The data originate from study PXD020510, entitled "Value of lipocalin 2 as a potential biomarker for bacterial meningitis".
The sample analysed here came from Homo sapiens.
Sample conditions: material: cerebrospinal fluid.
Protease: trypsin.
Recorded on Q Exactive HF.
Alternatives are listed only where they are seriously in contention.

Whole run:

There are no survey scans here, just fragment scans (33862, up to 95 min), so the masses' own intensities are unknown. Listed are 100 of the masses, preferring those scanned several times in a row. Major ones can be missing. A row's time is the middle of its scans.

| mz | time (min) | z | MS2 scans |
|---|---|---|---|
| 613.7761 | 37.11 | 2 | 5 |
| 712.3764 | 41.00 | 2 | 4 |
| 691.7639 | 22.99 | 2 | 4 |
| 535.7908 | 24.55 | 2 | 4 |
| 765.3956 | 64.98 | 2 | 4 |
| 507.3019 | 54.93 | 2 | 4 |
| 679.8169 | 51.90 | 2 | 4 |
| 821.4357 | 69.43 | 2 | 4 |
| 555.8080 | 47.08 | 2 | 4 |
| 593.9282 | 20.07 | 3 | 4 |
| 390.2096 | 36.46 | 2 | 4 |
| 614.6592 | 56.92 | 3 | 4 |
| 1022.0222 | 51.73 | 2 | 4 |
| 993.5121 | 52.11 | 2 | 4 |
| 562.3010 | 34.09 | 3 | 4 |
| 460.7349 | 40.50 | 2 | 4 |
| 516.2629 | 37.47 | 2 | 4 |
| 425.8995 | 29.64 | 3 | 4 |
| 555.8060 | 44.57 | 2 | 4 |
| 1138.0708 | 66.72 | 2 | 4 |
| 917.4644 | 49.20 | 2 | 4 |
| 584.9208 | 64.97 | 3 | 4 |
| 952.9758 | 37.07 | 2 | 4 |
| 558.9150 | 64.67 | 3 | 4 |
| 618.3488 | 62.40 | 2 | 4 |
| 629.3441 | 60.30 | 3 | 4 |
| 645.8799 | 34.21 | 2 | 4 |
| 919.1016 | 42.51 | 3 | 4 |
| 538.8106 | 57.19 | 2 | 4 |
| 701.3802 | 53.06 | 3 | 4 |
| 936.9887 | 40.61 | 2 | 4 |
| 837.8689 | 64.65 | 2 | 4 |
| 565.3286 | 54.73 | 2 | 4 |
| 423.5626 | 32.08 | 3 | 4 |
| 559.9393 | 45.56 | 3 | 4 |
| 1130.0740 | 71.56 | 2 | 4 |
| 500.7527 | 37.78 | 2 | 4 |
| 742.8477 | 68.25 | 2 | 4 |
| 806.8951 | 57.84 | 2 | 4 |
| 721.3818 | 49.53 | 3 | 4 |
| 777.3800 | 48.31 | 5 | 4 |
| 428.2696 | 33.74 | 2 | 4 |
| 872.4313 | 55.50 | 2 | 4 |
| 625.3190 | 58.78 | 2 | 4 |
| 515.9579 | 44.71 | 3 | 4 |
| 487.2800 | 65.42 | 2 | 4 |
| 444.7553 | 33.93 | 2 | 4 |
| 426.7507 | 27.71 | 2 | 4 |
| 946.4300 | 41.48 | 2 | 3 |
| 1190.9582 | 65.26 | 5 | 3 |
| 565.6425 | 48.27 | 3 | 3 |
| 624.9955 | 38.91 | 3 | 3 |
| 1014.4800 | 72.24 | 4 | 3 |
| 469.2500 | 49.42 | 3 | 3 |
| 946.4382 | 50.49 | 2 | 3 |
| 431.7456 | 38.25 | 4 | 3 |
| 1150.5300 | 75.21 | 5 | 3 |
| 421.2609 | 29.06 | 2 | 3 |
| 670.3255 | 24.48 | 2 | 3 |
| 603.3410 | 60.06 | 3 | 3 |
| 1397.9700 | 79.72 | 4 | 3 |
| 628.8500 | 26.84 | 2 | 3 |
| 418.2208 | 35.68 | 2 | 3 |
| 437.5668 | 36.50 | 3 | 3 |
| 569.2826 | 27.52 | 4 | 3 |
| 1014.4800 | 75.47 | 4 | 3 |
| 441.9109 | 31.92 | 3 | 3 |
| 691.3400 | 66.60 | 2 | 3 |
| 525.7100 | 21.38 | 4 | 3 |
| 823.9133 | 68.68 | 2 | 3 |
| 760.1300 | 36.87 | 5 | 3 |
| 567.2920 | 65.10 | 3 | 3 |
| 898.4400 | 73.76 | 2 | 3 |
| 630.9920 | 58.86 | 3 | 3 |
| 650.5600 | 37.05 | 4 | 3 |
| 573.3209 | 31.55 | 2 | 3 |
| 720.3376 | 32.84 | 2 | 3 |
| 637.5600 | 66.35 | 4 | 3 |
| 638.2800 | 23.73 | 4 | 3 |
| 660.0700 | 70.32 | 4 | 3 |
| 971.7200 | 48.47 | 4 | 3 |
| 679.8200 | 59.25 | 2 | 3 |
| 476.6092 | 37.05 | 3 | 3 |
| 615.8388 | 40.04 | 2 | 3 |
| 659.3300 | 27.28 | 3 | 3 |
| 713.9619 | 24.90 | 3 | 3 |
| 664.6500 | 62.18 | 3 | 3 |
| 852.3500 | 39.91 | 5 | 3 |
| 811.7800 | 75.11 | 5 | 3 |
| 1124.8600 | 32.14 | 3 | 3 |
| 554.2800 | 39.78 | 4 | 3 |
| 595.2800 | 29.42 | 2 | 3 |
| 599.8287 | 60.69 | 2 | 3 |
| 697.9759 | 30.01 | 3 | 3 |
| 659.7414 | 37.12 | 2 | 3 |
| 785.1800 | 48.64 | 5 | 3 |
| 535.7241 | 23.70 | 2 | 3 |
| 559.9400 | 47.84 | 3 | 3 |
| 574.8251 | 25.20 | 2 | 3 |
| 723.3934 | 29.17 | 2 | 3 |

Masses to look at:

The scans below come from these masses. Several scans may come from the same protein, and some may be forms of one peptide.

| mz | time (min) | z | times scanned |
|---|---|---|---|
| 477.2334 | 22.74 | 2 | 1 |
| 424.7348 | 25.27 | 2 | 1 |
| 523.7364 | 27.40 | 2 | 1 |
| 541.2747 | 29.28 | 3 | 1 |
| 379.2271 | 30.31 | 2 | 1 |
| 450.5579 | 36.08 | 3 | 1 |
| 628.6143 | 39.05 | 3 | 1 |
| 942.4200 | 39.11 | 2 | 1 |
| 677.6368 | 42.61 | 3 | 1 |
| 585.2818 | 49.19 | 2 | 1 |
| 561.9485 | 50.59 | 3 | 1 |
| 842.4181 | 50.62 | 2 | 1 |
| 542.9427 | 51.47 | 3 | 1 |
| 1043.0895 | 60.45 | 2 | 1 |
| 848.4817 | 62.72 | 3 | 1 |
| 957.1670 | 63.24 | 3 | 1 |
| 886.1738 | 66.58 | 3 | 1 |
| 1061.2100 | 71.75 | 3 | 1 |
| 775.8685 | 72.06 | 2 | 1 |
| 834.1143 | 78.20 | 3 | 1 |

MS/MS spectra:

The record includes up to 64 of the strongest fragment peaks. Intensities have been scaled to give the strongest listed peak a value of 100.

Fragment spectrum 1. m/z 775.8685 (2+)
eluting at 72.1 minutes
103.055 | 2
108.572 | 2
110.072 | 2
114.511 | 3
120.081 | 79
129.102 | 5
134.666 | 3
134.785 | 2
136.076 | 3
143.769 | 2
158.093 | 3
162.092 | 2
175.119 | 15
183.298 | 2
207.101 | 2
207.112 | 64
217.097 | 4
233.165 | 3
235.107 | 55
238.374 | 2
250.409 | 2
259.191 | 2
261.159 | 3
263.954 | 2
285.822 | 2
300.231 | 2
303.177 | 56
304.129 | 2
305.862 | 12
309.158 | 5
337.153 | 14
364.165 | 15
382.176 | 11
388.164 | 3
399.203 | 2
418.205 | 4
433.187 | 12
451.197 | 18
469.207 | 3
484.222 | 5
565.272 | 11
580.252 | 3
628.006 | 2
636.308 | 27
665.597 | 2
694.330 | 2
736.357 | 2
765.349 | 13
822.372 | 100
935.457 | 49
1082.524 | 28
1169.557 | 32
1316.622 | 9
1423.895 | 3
Interpretation: SFFSFLGEAFDGAR - very strong
From: Serum amyloid A-1 protein (SAA1, P0DJI8) (or a close relative)
Fragment assignments:
ion	m/z
y8	822.372
immonium F	120.081
a2	207.112
y3	303.177
b2	235.107
y9	935.457
y11	1169.557
y10	1082.524
y6	636.308
b4-H2O	451.197
y1	175.119
b3-H2O	364.165
y7	765.349
y5	565.272
b3	382.176
y12	1316.622
y4	418.205
b2-H2O	217.097
FL-CO internal	233.165
y1-NH3	158.093
b4	469.207
FL internal	261.159

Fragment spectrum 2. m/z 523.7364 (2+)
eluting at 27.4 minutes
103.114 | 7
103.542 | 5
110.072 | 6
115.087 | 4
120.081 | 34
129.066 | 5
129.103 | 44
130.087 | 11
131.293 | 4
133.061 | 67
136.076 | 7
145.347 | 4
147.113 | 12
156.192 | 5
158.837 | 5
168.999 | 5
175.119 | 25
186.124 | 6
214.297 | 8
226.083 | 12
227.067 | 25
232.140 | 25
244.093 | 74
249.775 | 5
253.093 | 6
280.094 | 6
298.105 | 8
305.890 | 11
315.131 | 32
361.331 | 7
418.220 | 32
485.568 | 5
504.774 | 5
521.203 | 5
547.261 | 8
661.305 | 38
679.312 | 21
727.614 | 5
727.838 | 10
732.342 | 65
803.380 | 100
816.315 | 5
Interpretation: DQAANEWGR - very strong
From: Serum amyloid A-1 protein (SAA1, P0DJI8)
Fragment assignments:
ion	m/z
y7	803.380
b2	244.093
y6	732.342
y5	661.305
b3	315.131
y3	418.220
y1	175.119
b2-NH3	227.067
y2	232.140
b2-H2O	226.083
b3-NH3	298.105
y4	547.261

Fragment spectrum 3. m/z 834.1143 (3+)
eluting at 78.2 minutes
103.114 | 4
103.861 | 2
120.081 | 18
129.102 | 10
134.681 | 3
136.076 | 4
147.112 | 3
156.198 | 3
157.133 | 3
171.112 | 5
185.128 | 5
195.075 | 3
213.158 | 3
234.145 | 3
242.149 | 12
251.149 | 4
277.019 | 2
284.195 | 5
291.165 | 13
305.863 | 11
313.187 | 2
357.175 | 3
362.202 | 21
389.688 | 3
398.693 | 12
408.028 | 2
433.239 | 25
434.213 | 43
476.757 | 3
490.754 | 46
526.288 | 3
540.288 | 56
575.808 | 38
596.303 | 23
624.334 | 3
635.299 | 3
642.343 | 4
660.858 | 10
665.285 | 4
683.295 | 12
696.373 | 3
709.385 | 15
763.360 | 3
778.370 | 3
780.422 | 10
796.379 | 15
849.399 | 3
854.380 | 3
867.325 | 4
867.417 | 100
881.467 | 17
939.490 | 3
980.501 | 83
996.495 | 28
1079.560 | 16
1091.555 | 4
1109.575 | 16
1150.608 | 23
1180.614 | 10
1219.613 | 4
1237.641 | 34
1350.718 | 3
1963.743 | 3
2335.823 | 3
Interpretation: HLETDSLALVALGALDTALYAAGSK - very strong
From: Complement C4-B (C4B, P0C0L5) (or a close relative)
Fragment assignments:
ion	m/z
b8	867.417
b9	980.501
b10++	540.288
b9++	490.754
b8++	434.213
b11++	575.808
y13	1237.641
y10	996.495
y5	433.239
b11	1150.608
y6	596.303
y4	362.202
y9	881.467
b10	1079.560
y11	1109.575
b7	796.379
y7	709.385
y3	291.165
ALG internal	242.149
b6	683.295
b7++	398.693
y8	780.422
y1-H2O	129.102
y12	1180.614
b13++	660.858
VA internal	171.112
LA internal	185.128
ALV internal	284.195
b6-H2O	665.285
b2	251.149
immonium Y	136.076
b7-H2O	778.370
b8-H2O	849.399
LA-CO internal	157.133
y14	1350.718
GALD internal	357.175
y1	147.112
y2	234.145
b14++	696.373
b7-H2O++	389.688
LV internal	213.158
ALGA internal	313.187

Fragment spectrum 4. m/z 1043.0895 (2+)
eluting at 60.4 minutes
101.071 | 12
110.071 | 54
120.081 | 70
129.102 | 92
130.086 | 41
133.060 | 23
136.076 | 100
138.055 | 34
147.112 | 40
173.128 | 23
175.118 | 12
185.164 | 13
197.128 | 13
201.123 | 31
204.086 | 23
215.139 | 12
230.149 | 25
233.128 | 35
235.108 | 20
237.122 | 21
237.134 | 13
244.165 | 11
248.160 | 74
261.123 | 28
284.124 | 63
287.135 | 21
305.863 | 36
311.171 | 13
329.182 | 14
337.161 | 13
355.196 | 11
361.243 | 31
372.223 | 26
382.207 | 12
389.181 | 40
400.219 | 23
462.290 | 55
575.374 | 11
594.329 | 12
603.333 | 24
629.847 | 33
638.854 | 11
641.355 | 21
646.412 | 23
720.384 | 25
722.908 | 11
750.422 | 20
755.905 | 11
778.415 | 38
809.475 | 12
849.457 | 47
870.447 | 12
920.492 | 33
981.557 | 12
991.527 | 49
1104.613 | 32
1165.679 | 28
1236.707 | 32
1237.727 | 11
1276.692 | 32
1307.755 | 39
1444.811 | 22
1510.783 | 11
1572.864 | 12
Interpretation: ASAGLLGAHAAAITAYALTLTK - very strong
From: Complement C4-B (C4B, P0C0L5) (or a close relative)
Fragment assignments:
ion	m/z
immonium Y	136.076
y1-H2O	129.102
y2	248.160
y4	462.290
immonium H	110.071
b12	991.527
b10	849.457
y1-NH3	130.086
y1	147.112
y13	1307.755
b9	778.415
b11	920.492
b15-H2O++	629.847
b13	1104.613
b15	1276.692
y12	1236.707
y3	361.243
y11	1165.679
a5	372.223
b16++	720.384
y2-H2O	230.149
b14++	603.333
b5	400.219
y6	646.412
y14	1444.811
b4	287.135
b8	641.355
AY internal	235.108
a9	750.422
SAGL internal	329.182
GAHA internal	337.161
IT-H2O internal	197.128
y9	981.557
b5-H2O	382.207
IT internal	215.139
b14-H2O++	594.329
y7	809.475
y16	1572.864
b17++	755.905
b17	1510.783
b15++	638.854
y5	575.374
y14++	722.908

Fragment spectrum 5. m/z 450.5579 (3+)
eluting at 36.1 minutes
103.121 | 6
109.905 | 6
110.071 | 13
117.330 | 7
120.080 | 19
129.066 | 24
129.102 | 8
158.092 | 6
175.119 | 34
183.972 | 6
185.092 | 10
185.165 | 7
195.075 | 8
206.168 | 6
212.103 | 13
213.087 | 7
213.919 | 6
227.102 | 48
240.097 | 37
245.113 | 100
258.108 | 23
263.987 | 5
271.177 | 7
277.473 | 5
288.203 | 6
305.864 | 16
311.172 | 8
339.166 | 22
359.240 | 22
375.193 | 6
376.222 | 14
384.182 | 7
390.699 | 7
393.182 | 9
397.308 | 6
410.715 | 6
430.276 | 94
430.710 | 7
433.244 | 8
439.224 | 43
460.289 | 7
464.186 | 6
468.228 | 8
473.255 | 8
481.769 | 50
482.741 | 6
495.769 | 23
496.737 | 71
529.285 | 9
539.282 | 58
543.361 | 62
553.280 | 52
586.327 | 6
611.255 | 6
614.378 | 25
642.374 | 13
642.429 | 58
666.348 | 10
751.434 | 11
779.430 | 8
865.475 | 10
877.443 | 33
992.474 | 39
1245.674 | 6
Interpretation: DPNHFRPAGLPE - very strong
From: Serum amyloid A-1 protein (SAA1, P0DJI8) (or a close relative)
Fragment assignments:
ion	m/z
y2	245.113
b9++	496.737
b10++	553.280
y2-H2O	227.102
b9	992.474
immonium F	120.080
immonium H	110.071
a2	185.092
b8++	468.228
b2-H2O	195.075
b2	213.087
b6++	384.182
b4	464.186
b5	611.255

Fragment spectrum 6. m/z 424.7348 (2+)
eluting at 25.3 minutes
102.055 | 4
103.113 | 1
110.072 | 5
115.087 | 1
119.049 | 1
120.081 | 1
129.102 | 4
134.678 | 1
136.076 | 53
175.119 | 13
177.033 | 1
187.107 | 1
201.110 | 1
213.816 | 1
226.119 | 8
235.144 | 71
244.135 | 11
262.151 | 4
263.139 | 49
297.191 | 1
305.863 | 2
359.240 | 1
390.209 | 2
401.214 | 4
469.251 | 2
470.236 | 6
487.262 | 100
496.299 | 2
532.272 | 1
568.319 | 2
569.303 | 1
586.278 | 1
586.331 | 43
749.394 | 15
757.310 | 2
Interpretation: VYVPQSR - very strong
From: Complement factor H-related protein 3 (CFHR3, Q02985) (or a close relative)
Fragment assignments:
ion	m/z
y4	487.262
a2	235.144
immonium Y	136.076
b2	263.139
y5	586.331
y6	749.394
y1	175.119
y4++	244.135
PQ internal	226.119
y4-NH3	470.236
y2	262.151
y4-H2O	469.251
y3	390.209
y5-H2O	568.319
b5-H2O	569.303

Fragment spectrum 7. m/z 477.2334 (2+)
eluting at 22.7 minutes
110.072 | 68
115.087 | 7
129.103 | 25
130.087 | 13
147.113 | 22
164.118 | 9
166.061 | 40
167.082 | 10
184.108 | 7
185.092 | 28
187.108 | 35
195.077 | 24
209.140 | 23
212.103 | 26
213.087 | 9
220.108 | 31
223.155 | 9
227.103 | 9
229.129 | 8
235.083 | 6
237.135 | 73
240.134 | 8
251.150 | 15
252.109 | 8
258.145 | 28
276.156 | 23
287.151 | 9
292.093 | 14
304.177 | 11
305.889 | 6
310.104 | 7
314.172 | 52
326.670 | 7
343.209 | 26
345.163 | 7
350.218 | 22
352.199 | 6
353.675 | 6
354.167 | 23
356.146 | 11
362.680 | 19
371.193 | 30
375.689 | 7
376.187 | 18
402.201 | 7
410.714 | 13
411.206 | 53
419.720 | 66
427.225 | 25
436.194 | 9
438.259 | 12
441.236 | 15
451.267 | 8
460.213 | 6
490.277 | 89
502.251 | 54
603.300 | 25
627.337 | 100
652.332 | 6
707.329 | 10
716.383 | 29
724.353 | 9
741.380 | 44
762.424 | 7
Interpretation: DPNHFRPA - very strong
From: Serum amyloid A-1 protein (SAA1, P0DJI8) (or a close relative)
Fragment assignments:
ion	m/z
y5	627.337
y4	490.277
immonium H	110.072
y7++	419.720
y7-NH3++	411.206
y5++	314.172
y6	741.380
y2	187.108
y6++	371.193
a2	185.092
y3	343.209
PN internal	212.103
b2-H2O	195.077
y6-NH3++	362.680
HFR internal	441.236
FR internal	304.177
y6-NH3	724.353
b2	213.087
NH internal	252.109
b3-NH3	310.104
PN-CO internal	184.108
PNHFR internal	652.332

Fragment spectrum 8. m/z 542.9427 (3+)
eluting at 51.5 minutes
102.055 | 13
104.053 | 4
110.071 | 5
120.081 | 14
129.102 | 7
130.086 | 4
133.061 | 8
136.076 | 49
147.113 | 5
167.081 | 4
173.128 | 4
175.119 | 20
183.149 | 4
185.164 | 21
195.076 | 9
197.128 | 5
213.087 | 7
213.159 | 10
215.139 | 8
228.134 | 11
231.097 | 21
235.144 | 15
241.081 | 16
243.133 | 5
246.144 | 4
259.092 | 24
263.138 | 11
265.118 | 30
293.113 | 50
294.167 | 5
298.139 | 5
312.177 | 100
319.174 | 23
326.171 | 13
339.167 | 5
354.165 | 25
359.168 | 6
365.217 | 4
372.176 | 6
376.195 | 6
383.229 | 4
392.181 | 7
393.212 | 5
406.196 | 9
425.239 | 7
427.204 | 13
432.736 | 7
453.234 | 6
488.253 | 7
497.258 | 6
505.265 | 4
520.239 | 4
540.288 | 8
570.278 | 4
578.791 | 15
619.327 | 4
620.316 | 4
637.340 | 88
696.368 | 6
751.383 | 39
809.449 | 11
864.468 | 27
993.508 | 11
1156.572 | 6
Interpretation: EELVYELNPLDHR - very strong
From: Complement C4-B (C4B, P0C0L5) (or a close relative)
Fragment assignments:
ion	m/z
y2	312.177
y5	637.340
YE internal	293.113
immonium Y	136.076
y6	751.383
YE-CO internal	265.118
y7	864.468
b3-H2O	354.165
b2	259.092
y5++	319.174
LV-CO internal	185.164
a2	231.097
y1	175.119
b2-H2O	241.081
y9++	578.791
VY-CO internal	235.144
PLD internal	326.171
a1	102.055
y3	427.204
y8	993.508
LN internal	228.134
VY internal	263.138
LV internal	213.159
YEL internal	406.196
EL-CO internal	215.139
y4	540.288
y8-H2O++	488.253
VYE internal	392.181
y7++	432.736
y6++	376.195
y9	1156.572
b4-H2O	453.234
y8++	497.258
b3	372.176
immonium H	110.071
EL internal	243.133
y2-H2O	294.167
y9-NH3++	570.278
y5-H2O	619.327
y5-NH3	620.316
YELN internal	520.239
ELVY internal	505.265

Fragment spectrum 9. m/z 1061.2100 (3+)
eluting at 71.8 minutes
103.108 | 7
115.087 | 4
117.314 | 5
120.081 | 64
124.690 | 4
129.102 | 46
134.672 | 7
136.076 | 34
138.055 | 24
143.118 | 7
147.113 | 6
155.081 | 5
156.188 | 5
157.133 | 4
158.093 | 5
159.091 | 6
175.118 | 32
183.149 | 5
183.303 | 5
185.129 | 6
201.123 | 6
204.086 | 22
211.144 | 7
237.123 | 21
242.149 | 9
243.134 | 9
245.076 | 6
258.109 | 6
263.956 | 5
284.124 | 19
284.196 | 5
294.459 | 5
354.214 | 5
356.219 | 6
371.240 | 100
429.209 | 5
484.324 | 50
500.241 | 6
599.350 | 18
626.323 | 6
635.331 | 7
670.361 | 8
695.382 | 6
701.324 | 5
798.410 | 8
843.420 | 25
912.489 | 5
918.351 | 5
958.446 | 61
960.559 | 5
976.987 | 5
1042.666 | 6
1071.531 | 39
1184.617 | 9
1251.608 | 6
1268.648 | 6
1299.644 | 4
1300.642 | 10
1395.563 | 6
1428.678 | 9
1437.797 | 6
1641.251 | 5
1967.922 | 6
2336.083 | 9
Interpretation: DKGQAGLQRALEILQEEDLIDEDDIPVR with an M+3 precursor - weak / DKGQAGLQRALEILQ[Deamidated]EEDLIDEDDIPVR with an M+2 precursor - very weak / DKGQAGLQ[Deamidated]RALEILQEEDLIDEDDIPVR with an M+2 precursor - very weak
Either deamidation, or the instrument picked a heavier isotope.
From: Complement C4-B (C4B, P0C0L5) (or a close relative)
Fragment assignments, taking the likeliest candidate:
ion	m/z
y3	371.240
y8	958.446
y4	484.324
y9	1071.531
y1	175.118
y7	843.420
b3-NH3	284.124
y5	599.350
y11 isotope	1300.642
LQ internal	242.149
y10	1184.617
LE internal	243.134
y12	1428.678
b8	798.410
IP internal	211.144
ED internal	245.076
AL internal	185.129
b5	500.241
LEI internal	356.219
QE internal	258.109
b4	429.209
y1-NH3	158.093
y3-NH3	354.214
IP-CO internal	183.149
y11	1299.644
AL-CO internal	157.133

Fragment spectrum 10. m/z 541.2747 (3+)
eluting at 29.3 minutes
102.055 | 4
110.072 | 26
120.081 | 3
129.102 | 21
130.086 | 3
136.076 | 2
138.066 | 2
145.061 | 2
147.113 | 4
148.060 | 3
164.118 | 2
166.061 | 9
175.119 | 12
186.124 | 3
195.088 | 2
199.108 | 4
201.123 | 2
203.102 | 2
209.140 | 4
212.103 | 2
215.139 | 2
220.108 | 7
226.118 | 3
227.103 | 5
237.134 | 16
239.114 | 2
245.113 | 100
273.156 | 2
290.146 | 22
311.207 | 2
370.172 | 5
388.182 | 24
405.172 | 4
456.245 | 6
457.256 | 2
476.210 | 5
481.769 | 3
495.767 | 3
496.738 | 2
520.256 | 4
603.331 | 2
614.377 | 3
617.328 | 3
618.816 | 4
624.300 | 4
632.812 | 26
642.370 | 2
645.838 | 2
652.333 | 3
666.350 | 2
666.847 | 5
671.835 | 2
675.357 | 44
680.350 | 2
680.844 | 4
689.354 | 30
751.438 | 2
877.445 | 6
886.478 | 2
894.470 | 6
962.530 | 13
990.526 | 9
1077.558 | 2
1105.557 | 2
Relative to scan 5, this peptide measures about 272.15 Da heavier. The peaks in common include that scan's y2. Shifted by that mass, divided by the ion's charge: that scan's b6++ to 520.256 (b9++ here), b9++ to 632.812 (b12++ here), b10++ to 689.354 (b13++ here).
Interpretation: SGKDPNHFRPAGLPE - very strong
From: Serum amyloid A-1 protein (SAA1, P0DJI8)
Fragment assignments:
ion	m/z
y2	245.113
b13++	689.354
b12++	632.812
immonium H	110.072
b4	388.182
b4-H2O	370.172
y2-H2O	227.103
b9++	520.256
b13-NH3++	680.844
immonium E	102.055
b12-NH3++	624.300
y1	148.060
PAG internal	226.118
PNHFR internal	652.333
GK internal	186.124
immonium F	120.081
b3	273.156
y8	886.478
b13-H2O++	680.350
PN internal	212.103
b2	145.061

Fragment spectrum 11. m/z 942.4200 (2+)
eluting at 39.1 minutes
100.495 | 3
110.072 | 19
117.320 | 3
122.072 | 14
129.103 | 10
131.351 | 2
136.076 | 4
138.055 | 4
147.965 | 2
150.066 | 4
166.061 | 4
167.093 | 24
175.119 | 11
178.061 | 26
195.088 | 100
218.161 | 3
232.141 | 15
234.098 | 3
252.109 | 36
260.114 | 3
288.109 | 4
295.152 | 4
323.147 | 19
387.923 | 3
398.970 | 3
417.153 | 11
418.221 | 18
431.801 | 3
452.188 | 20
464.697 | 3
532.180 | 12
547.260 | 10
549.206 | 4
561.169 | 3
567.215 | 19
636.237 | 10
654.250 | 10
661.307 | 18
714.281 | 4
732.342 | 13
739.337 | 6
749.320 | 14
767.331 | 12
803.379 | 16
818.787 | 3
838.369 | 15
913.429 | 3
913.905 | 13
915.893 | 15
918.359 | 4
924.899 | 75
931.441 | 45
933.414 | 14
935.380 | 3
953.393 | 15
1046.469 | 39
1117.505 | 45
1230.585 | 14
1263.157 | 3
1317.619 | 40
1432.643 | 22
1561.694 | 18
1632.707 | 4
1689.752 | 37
Against scan 2, the neutral mass is about 837.37 Da heavier. The peaks in common include that scan's y1, y2, y3, y4, y5, y6 and y7.
Interpretation: GHGAEDSLADQAANEWGR - very strong
From: Serum amyloid A-1 protein (SAA1, P0DJI8)
Fragment assignments:
ion	m/z
b2	195.088
y8	931.441
y10	1117.505
y12	1317.619
y9	1046.469
y16	1689.752
b3	252.109
a2	167.093
y13	1432.643
b5	452.188
b6	567.215
immonium H	110.072
b4	323.147
y5	661.307
y3	418.221
y14	1561.694
y7	803.379
b9	838.369
b10	953.393
y2	232.141
y11	1230.585
precursor-H2O++	933.414
b8-H2O	749.320
y6	732.342
y17++	913.905
b8	767.331
y1	175.119
b7	654.250
y4	547.260
b7-H2O	636.237
a8	739.337
y15	1632.707
b6-H2O	549.206
a4	295.152
b3-H2O	234.098
y8-H2O	913.429
b10-H2O	935.380

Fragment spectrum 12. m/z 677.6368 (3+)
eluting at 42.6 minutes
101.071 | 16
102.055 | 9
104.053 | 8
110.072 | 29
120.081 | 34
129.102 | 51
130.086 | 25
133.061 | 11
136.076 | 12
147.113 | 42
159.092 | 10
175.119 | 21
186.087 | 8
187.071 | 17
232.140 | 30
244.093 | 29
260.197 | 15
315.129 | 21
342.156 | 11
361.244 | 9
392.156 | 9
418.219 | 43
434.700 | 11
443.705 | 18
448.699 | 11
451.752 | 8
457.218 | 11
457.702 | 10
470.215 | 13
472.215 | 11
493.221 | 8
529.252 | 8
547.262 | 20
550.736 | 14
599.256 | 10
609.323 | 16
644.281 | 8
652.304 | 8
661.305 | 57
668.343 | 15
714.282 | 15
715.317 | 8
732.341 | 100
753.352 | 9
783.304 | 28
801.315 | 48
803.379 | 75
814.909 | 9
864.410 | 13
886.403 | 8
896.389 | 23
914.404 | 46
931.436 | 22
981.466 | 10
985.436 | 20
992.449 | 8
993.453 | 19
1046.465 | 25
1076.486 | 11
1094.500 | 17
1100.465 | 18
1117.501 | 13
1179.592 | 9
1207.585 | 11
Against scan 11, this peptide measures about 147.06 Da heavier. Recurring here: that scan's y3, y4, y5, y6, y7, y8, y9 and y10. Shifted by that mass: that scan's b2 to 342.156 (b3 here), b4 to 470.215 (b5 here), b5 to 599.256 (b6 here), b6 to 714.282 (b7 here), b7 to 801.315 (b8 here).
Interpretation: FGHGAEDSLADQAANEWGR - very strong
From: Serum amyloid A-1 protein (SAA1, P0DJI8)
Fragment assignments:
ion	m/z
y6	732.341
y7	803.379
y5	661.305
b8	801.315
b9	914.404
y3	418.219
immonium F	120.081
y2	232.140
DQ internal	244.093
immonium H	110.072
b8-H2O	783.304
y9	1046.465
b9-H2O	896.389
y8	931.436
ADQ internal	315.129
y1	175.119
b10	985.436
y4	547.262
b11	1100.465
AD internal	187.071
immonium Q	101.071
b7	714.282
b11++	550.736
b5	470.215
y10	1117.501
y8-H2O++	457.218
b9-H2O++	448.699
b3	342.156
b9++	457.702
immonium W	159.092
b6	599.256
immonium E	102.055
b8-H2O++	392.156
y6-NH3	715.317
y5-NH3	644.281
AN internal	186.087
y4-H2O	529.252
a9	886.403
b10++	493.221

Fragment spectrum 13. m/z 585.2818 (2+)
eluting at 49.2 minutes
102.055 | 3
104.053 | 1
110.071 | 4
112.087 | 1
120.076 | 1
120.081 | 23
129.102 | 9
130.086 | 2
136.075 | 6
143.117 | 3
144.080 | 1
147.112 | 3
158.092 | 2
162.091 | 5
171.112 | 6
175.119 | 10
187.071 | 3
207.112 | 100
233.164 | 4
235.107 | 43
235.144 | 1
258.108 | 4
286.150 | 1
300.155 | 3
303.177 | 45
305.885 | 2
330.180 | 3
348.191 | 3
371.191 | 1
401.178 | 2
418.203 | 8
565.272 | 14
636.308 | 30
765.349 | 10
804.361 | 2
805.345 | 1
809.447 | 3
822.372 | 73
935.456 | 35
Relative to scan 1, this peptide measures about 381.17 Da lighter. The peaks in common include scan 1's y1, y3, y4, y5, y6, y7, y8 and y9.
Interpretation: SFLGEAFDGAR - very strong
From: Serum amyloid A-1 protein (SAA1, P0DJI8) (or a close relative)
Fragment assignments:
ion	m/z
a2	207.112
y8	822.372
y3	303.177
b2	235.107
y9	935.456
y6	636.308
immonium F	120.081
y5	565.272
y7	765.349
y1	175.119
y4	418.203
LG internal	171.112
GEA internal	258.108
b3	348.191
GE internal	187.071
immonium E	102.055
b3-H2O	330.180
LGE internal	300.155
LG-CO internal	143.117
y4-NH3	401.178
y8-H2O	804.361
y1-NH3	158.092
y3-NH3	286.150
immonium R-NH3	112.087
LGEA internal	371.191
y8-NH3	805.345

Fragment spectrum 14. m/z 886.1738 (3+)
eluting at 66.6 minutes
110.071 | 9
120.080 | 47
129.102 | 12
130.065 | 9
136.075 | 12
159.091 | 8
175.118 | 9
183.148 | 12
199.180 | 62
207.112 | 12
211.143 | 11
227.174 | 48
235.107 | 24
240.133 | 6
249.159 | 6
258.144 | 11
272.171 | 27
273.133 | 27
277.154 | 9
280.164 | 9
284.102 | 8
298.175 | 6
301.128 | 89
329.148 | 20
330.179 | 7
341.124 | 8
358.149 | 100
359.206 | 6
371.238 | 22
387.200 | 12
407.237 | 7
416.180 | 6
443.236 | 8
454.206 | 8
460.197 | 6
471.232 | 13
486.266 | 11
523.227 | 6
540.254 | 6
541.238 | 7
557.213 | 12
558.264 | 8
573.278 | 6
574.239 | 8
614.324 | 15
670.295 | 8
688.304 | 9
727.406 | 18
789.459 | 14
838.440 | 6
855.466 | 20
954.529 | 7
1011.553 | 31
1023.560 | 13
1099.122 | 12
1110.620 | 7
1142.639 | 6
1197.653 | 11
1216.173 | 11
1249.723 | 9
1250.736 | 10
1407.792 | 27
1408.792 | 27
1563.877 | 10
Interpretation: LLFSPSVVHLGVPLSVGVQLQDVPR - very strong
From: Complement C4-B (C4B, P0C0L5) (or a close relative)
Fragment assignments:
ion	m/z
a2	199.180
b2	227.174
immonium F	120.080
y9	1011.553
y13 isotope	1408.792
y2	272.171
y13	1407.792
y3	371.238
y7	855.466
y6	727.406
y5	614.324
y11	1197.653
y4	486.266
b12 isotope	1250.736
y15	1563.877
b12	1249.723
PLS-H2O internal	280.164
immonium H	110.071
y1	175.118
y8	954.529
y10	1110.620
VHLG internal	407.237
PLS internal	298.175
y7-NH3	838.440

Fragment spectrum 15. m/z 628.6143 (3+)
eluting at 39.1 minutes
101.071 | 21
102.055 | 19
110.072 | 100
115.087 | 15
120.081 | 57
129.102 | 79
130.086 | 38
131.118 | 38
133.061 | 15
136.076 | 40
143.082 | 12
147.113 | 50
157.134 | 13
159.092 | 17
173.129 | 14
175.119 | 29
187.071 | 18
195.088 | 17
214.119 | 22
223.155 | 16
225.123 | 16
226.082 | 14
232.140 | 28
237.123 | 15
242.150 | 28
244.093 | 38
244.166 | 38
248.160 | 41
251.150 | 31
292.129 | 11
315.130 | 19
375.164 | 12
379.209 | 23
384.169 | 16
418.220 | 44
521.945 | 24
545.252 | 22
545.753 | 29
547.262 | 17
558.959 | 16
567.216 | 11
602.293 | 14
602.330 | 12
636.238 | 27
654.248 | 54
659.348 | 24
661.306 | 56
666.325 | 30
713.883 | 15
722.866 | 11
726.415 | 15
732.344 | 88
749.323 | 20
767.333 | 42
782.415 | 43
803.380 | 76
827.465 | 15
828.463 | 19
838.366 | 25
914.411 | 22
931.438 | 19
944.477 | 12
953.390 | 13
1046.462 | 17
The same neutral mass as scan 11, in a different charge state and at about the same time. The peaks in common include that scan's y2, y3, y4, y5, y6, y7, y8 and y9.
Interpretation: GHGAEDSLADQAANEWGR - very strong
From: Serum amyloid A-1 protein (SAA1, P0DJI8)
Fragment assignments:
ion	m/z
immonium H	110.072
y6	732.344
y7	803.380
y5	661.306
b7	654.248
y3	418.220
b8	767.333
DQ internal	244.093
y1	175.119
y2	232.140
b7-H2O	636.238
b9	838.366
y8-NH3	914.411
immonium Q	101.071
b8-H2O	749.323
y8	931.438
ADQ internal	315.130
immonium E	102.055
AD internal	187.071
y4	547.262
y9	1046.462
b2	195.088
immonium W	159.092
b8++	384.169
AA-CO internal	115.087
b10	953.390
AA internal	143.082
b8-H2O++	375.164
b6	567.216

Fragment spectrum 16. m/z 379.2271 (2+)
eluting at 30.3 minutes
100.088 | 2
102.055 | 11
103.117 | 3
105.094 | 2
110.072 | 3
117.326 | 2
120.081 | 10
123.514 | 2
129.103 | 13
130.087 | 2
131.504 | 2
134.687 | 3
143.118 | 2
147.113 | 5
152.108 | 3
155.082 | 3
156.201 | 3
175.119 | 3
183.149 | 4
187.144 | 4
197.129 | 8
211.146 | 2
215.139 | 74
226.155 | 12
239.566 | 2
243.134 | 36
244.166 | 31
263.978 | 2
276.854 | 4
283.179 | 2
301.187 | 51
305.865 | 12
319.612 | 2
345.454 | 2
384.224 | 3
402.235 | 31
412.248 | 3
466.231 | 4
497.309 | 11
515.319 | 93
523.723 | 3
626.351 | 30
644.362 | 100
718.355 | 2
Interpretation: LELTGPK - very strong
From: Alpha-1B-glycoprotein (A1BG, P04217) (or a close relative)
Fragment assignments:
ion	m/z
y6	644.362
y5	515.319
a2	215.139
y3	301.187
b2	243.134
y2	244.166
y4	402.235
y6-H2O	626.351
y1-H2O	129.103
y2-H2O	226.155
y5-H2O	497.309
immonium E	102.055
y1	147.113
GP internal	155.082
y4-H2O	384.224
y3-H2O	283.179
y1-NH3	130.087

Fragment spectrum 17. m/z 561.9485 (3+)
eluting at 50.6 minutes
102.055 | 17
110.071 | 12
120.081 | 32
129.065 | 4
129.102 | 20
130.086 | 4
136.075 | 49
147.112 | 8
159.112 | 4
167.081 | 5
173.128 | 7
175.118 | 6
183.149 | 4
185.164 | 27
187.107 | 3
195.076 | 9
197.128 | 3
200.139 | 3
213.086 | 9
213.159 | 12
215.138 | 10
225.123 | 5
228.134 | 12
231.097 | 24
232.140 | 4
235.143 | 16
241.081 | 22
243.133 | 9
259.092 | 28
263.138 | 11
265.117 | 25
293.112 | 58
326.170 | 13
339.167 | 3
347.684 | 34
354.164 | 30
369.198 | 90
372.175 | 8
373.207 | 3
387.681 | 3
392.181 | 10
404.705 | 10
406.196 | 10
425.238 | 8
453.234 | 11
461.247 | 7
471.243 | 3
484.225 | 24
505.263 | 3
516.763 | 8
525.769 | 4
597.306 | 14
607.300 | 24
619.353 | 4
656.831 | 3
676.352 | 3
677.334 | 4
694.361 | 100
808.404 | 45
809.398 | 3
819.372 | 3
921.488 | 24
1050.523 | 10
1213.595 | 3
Compared with scan 8, this peptide measures about 57.02 Da heavier. Recurring here: scan 8's b2 and b3. Shifted by that mass: that scan's y1 to 232.140 (y2 here), y2 to 369.198 (y3 here), y3 to 484.225 (y4 here), y4 to 597.306 (y5 here), y5 to 694.361 (y6 here).
Interpretation: EELVYELNPLDHRG - very strong
From: Complement C4-B (C4B, P0C0L5) (or a close relative)
Fragment assignments:
ion	m/z
y6	694.361
y3	369.198
YE internal	293.112
immonium Y	136.075
y7	808.404
y6++	347.684
b3-H2O	354.164
b2	259.092
LV-CO internal	185.164
YE-CO internal	265.117
y8	921.488
y4	484.225
a2	231.097
y10++	607.300
b2-H2O	241.081
a1	102.055
VY-CO internal	235.143
y5	597.306
PLD internal	326.170
immonium H	110.071
LN internal	228.134
LV internal	213.159
VY internal	263.138
b4-H2O	453.234
y9	1050.523
VYE internal	392.181
EL-CO internal	215.138
YEL internal	406.196
y7++	404.705
EL internal	243.133
y9-H2O++	516.763
b3	372.175
y8++	461.247
EL-H2O internal	225.123
y6-NH3	677.334
y9++	525.769
y2	232.140
y6-NH3++	339.167
LN-CO internal	200.139
y6-H2O	676.352
y10	1213.595
b4	471.243
y11++	656.831
ELVY internal	505.263

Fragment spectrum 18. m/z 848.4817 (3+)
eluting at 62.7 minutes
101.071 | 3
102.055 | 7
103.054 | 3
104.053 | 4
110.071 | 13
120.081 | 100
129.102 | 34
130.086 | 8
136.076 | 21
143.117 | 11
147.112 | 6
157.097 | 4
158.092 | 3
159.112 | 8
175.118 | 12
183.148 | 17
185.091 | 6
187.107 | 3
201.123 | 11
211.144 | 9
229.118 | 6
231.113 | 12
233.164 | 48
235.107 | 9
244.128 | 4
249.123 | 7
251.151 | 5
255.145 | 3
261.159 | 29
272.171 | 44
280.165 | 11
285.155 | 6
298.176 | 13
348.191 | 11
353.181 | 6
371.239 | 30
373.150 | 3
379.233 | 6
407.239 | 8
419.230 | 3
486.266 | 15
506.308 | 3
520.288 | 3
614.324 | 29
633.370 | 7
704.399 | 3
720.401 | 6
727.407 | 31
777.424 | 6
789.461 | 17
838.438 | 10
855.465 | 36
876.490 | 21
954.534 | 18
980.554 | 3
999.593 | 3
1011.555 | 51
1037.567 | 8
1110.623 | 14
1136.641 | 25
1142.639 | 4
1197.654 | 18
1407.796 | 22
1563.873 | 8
Compared with scan 14, the neutral mass is about 113.08 Da lighter. The peaks in common include scan 14's y6, y7, y8, y9, y10, y11, y13 and y15. Shifted by that mass: scan 14's b12 to 1136.641 (b11 here).
Interpretation: LFSPSVVHLGVPLSVGVQLQDVPR - very strong
From: Complement C4-B (C4B, P0C0L5) (or a close relative)
Fragment assignments:
ion	m/z
immonium F	120.081
y9	1011.555
a2	233.164
y2	272.171
y7	855.465
GV-CO internal	129.102
y6	727.407
y3	371.239
y5	614.324
b2	261.159
b11	1136.641
y13	1407.796
y8	954.534
y11	1197.654
PL-CO internal	183.148
y4	486.266
y10	1110.623
immonium H	110.071
PLS internal	298.176
y1	175.118
LS internal	201.123
PLS-H2O internal	280.165
b3	348.191
y7-NH3	838.438
FS internal	235.107
PL internal	211.144
b10	1037.567
VHLG internal	407.239
SV-CO internal	159.112
y15	1563.873
PSVVHL internal	633.370
GVQ internal	285.155
SP internal	185.091
HL internal	251.151
SVG internal	244.128
GV internal	157.097
y2-NH3	255.145
immonium Q	101.071
y13++	704.399
PSVVH internal	520.288
SV internal	187.107
y1-NH3	158.092
b9	980.554
y7-H2O++	419.230

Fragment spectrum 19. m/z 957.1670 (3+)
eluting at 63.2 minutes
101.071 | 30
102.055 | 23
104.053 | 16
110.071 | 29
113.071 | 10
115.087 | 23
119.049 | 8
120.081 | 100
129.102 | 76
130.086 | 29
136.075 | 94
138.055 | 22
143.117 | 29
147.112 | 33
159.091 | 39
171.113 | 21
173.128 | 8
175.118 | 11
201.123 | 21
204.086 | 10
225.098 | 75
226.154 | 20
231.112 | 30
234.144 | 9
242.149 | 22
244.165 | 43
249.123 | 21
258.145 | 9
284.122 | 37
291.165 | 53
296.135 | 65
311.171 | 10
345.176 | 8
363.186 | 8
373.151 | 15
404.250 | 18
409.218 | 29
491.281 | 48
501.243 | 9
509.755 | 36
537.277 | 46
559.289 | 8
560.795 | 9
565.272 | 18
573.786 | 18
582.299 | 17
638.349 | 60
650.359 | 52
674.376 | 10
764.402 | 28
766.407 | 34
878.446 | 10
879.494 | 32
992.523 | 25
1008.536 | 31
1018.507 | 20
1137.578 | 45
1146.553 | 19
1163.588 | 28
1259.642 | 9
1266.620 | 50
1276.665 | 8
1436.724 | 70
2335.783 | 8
Interpretation: SHALQLNNRQ[Deamidated]IRGLEEELQFSLGSK with an M+1 precursor - weak / SHALQLNN[Deamidated]RQIRGLEEELQFSLGSK with an M+1 precursor - very weak
From: Complement C4-B (C4B, P0C0L5) (or a close relative)
Fragment assignments, taking the likeliest candidate:
ion	m/z
immonium F	120.081
y1-H2O	129.102
b2	225.098
y13	1436.724
b3	296.135
y6	638.349
y3	291.165
b6	650.359
y11	1266.620
y5	491.281
b5	537.277
y10	1137.578
y7	766.407
y1	147.112
y8	879.494
y9	1008.536
immonium Q	101.071
GL-CO internal	143.117
b4	409.218
y1-NH3	130.086
immonium H	110.071
b10	1163.588
b7	764.402
immonium E	102.055
LQ internal	242.149
SL internal	201.123
GL internal	171.113
b10-NH3	1146.553
y4	404.250
b10-NH3++	573.786
b10++	582.299
b8	878.446
b11-NH3	1259.642
y2	234.144
SLG internal	258.145
b11	1276.665
SL-CO internal	173.128
SLGS internal	345.176

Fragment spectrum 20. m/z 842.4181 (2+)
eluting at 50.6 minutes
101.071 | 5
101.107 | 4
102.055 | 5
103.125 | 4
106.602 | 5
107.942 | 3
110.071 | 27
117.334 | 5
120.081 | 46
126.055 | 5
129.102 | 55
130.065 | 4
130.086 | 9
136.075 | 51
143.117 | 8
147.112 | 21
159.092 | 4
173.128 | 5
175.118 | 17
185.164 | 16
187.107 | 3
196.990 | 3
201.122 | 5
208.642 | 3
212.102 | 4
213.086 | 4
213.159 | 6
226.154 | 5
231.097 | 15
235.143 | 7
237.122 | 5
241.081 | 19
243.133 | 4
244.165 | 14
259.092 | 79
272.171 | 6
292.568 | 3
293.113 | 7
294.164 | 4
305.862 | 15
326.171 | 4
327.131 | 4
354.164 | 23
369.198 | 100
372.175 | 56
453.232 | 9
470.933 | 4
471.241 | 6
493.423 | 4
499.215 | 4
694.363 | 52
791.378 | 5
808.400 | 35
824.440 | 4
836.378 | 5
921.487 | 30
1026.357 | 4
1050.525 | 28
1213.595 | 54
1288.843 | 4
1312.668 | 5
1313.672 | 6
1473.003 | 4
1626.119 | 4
The same neutral mass as scan 17, at another charge and at about the same time. Recurring here: that scan's b3, b4, y3, y6, y7, y8, y9 and y10.
Interpretation: EELVYELNPLDHRG - very strong
From: Complement C4-B (C4B, P0C0L5) (or a close relative)
Fragment assignments:
ion	m/z
y3	369.198
b2	259.092
b3	372.175
y10	1213.595
y6	694.363
immonium Y	136.075
y7	808.400
y8	921.487
y9	1050.525
immonium H	110.071
b3-H2O	354.164
b2-H2O	241.081
LV-CO internal	185.164
a2	231.097
b4-H2O	453.232
YE internal	293.113
LV internal	213.159
b4	471.241
y11 isotope	1313.672
y11	1312.668
y7-NH3	791.378
a1	102.055
EL internal	243.133
PLD internal	326.171
HR internal	294.164
NP internal	212.102

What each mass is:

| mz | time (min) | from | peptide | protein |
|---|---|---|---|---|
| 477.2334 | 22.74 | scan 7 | DPNHFRPA | SAA1 (or a close relative) |
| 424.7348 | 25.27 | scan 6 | VYVPQSR | CFHR3 (or a close relative) |
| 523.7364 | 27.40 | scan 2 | DQAANEWGR | SAA1 |
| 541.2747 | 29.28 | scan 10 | SGKDPNHFRPAGLPE | SAA1 |
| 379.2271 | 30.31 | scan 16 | LELTGPK | A1BG (or a close relative) |
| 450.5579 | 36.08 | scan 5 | DPNHFRPAGLPE | SAA1 (or a close relative) |
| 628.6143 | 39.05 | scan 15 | GHGAEDSLADQAANEWGR | SAA1 |
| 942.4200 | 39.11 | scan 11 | GHGAEDSLADQAANEWGR | SAA1 |
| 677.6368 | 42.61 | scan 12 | FGHGAEDSLADQAANEWGR | SAA1 |
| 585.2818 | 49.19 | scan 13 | SFLGEAFDGAR | SAA1 (or a close relative) |
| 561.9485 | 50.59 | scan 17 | EELVYELNPLDHRG | C4B (or a close relative) |
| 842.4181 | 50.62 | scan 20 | EELVYELNPLDHRG | C4B (or a close relative) |
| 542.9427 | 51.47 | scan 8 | EELVYELNPLDHR | C4B (or a close relative) |
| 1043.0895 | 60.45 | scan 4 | ASAGLLGAHAAAITAYALTLTK | C4B (or a close relative) |
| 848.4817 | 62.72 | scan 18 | LFSPSVVHLGVPLSVGVQLQDVPR | C4B (or a close relative) |
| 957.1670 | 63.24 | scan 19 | SHALQLNNRQ[Deamidated]IRGLEEELQFSLGSK with an M+1 precursor (uncertain) | C4B (or a close relative) |
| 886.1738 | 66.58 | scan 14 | LLFSPSVVHLGVPLSVGVQLQDVPR | C4B (or a close relative) |
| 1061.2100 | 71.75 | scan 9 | DKGQAGLQRALEILQEEDLIDEDDIPVR with an M+3 precursor (uncertain) | C4B (or a close relative) |
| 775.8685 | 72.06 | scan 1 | SFFSFLGEAFDGAR | SAA1 (or a close relative) |
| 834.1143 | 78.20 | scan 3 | HLETDSLALVALGALDTALYAAGSK | C4B (or a close relative) |

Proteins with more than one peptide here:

- Scans 1, 2, 5, 7, 10, 11, 12, 13 and 15: 8 peptides of Serum amyloid A-1 protein (SAA1, P0DJI8). These scans cover residues 20-33 and 87-120 of its 122 residues. 4 of the peptides could also come from a close relative.
- Scans 3, 4, 8, 9, 14, 17, 18, 19 and 20: 8 peptides of Complement C4-B (C4B, P0C0L5). These scans cover residues 24-48, 590-614, 748-775, 942-955, 1183-1204 and 1341-1365 of its 1744 residues. Each could also come from a close relative.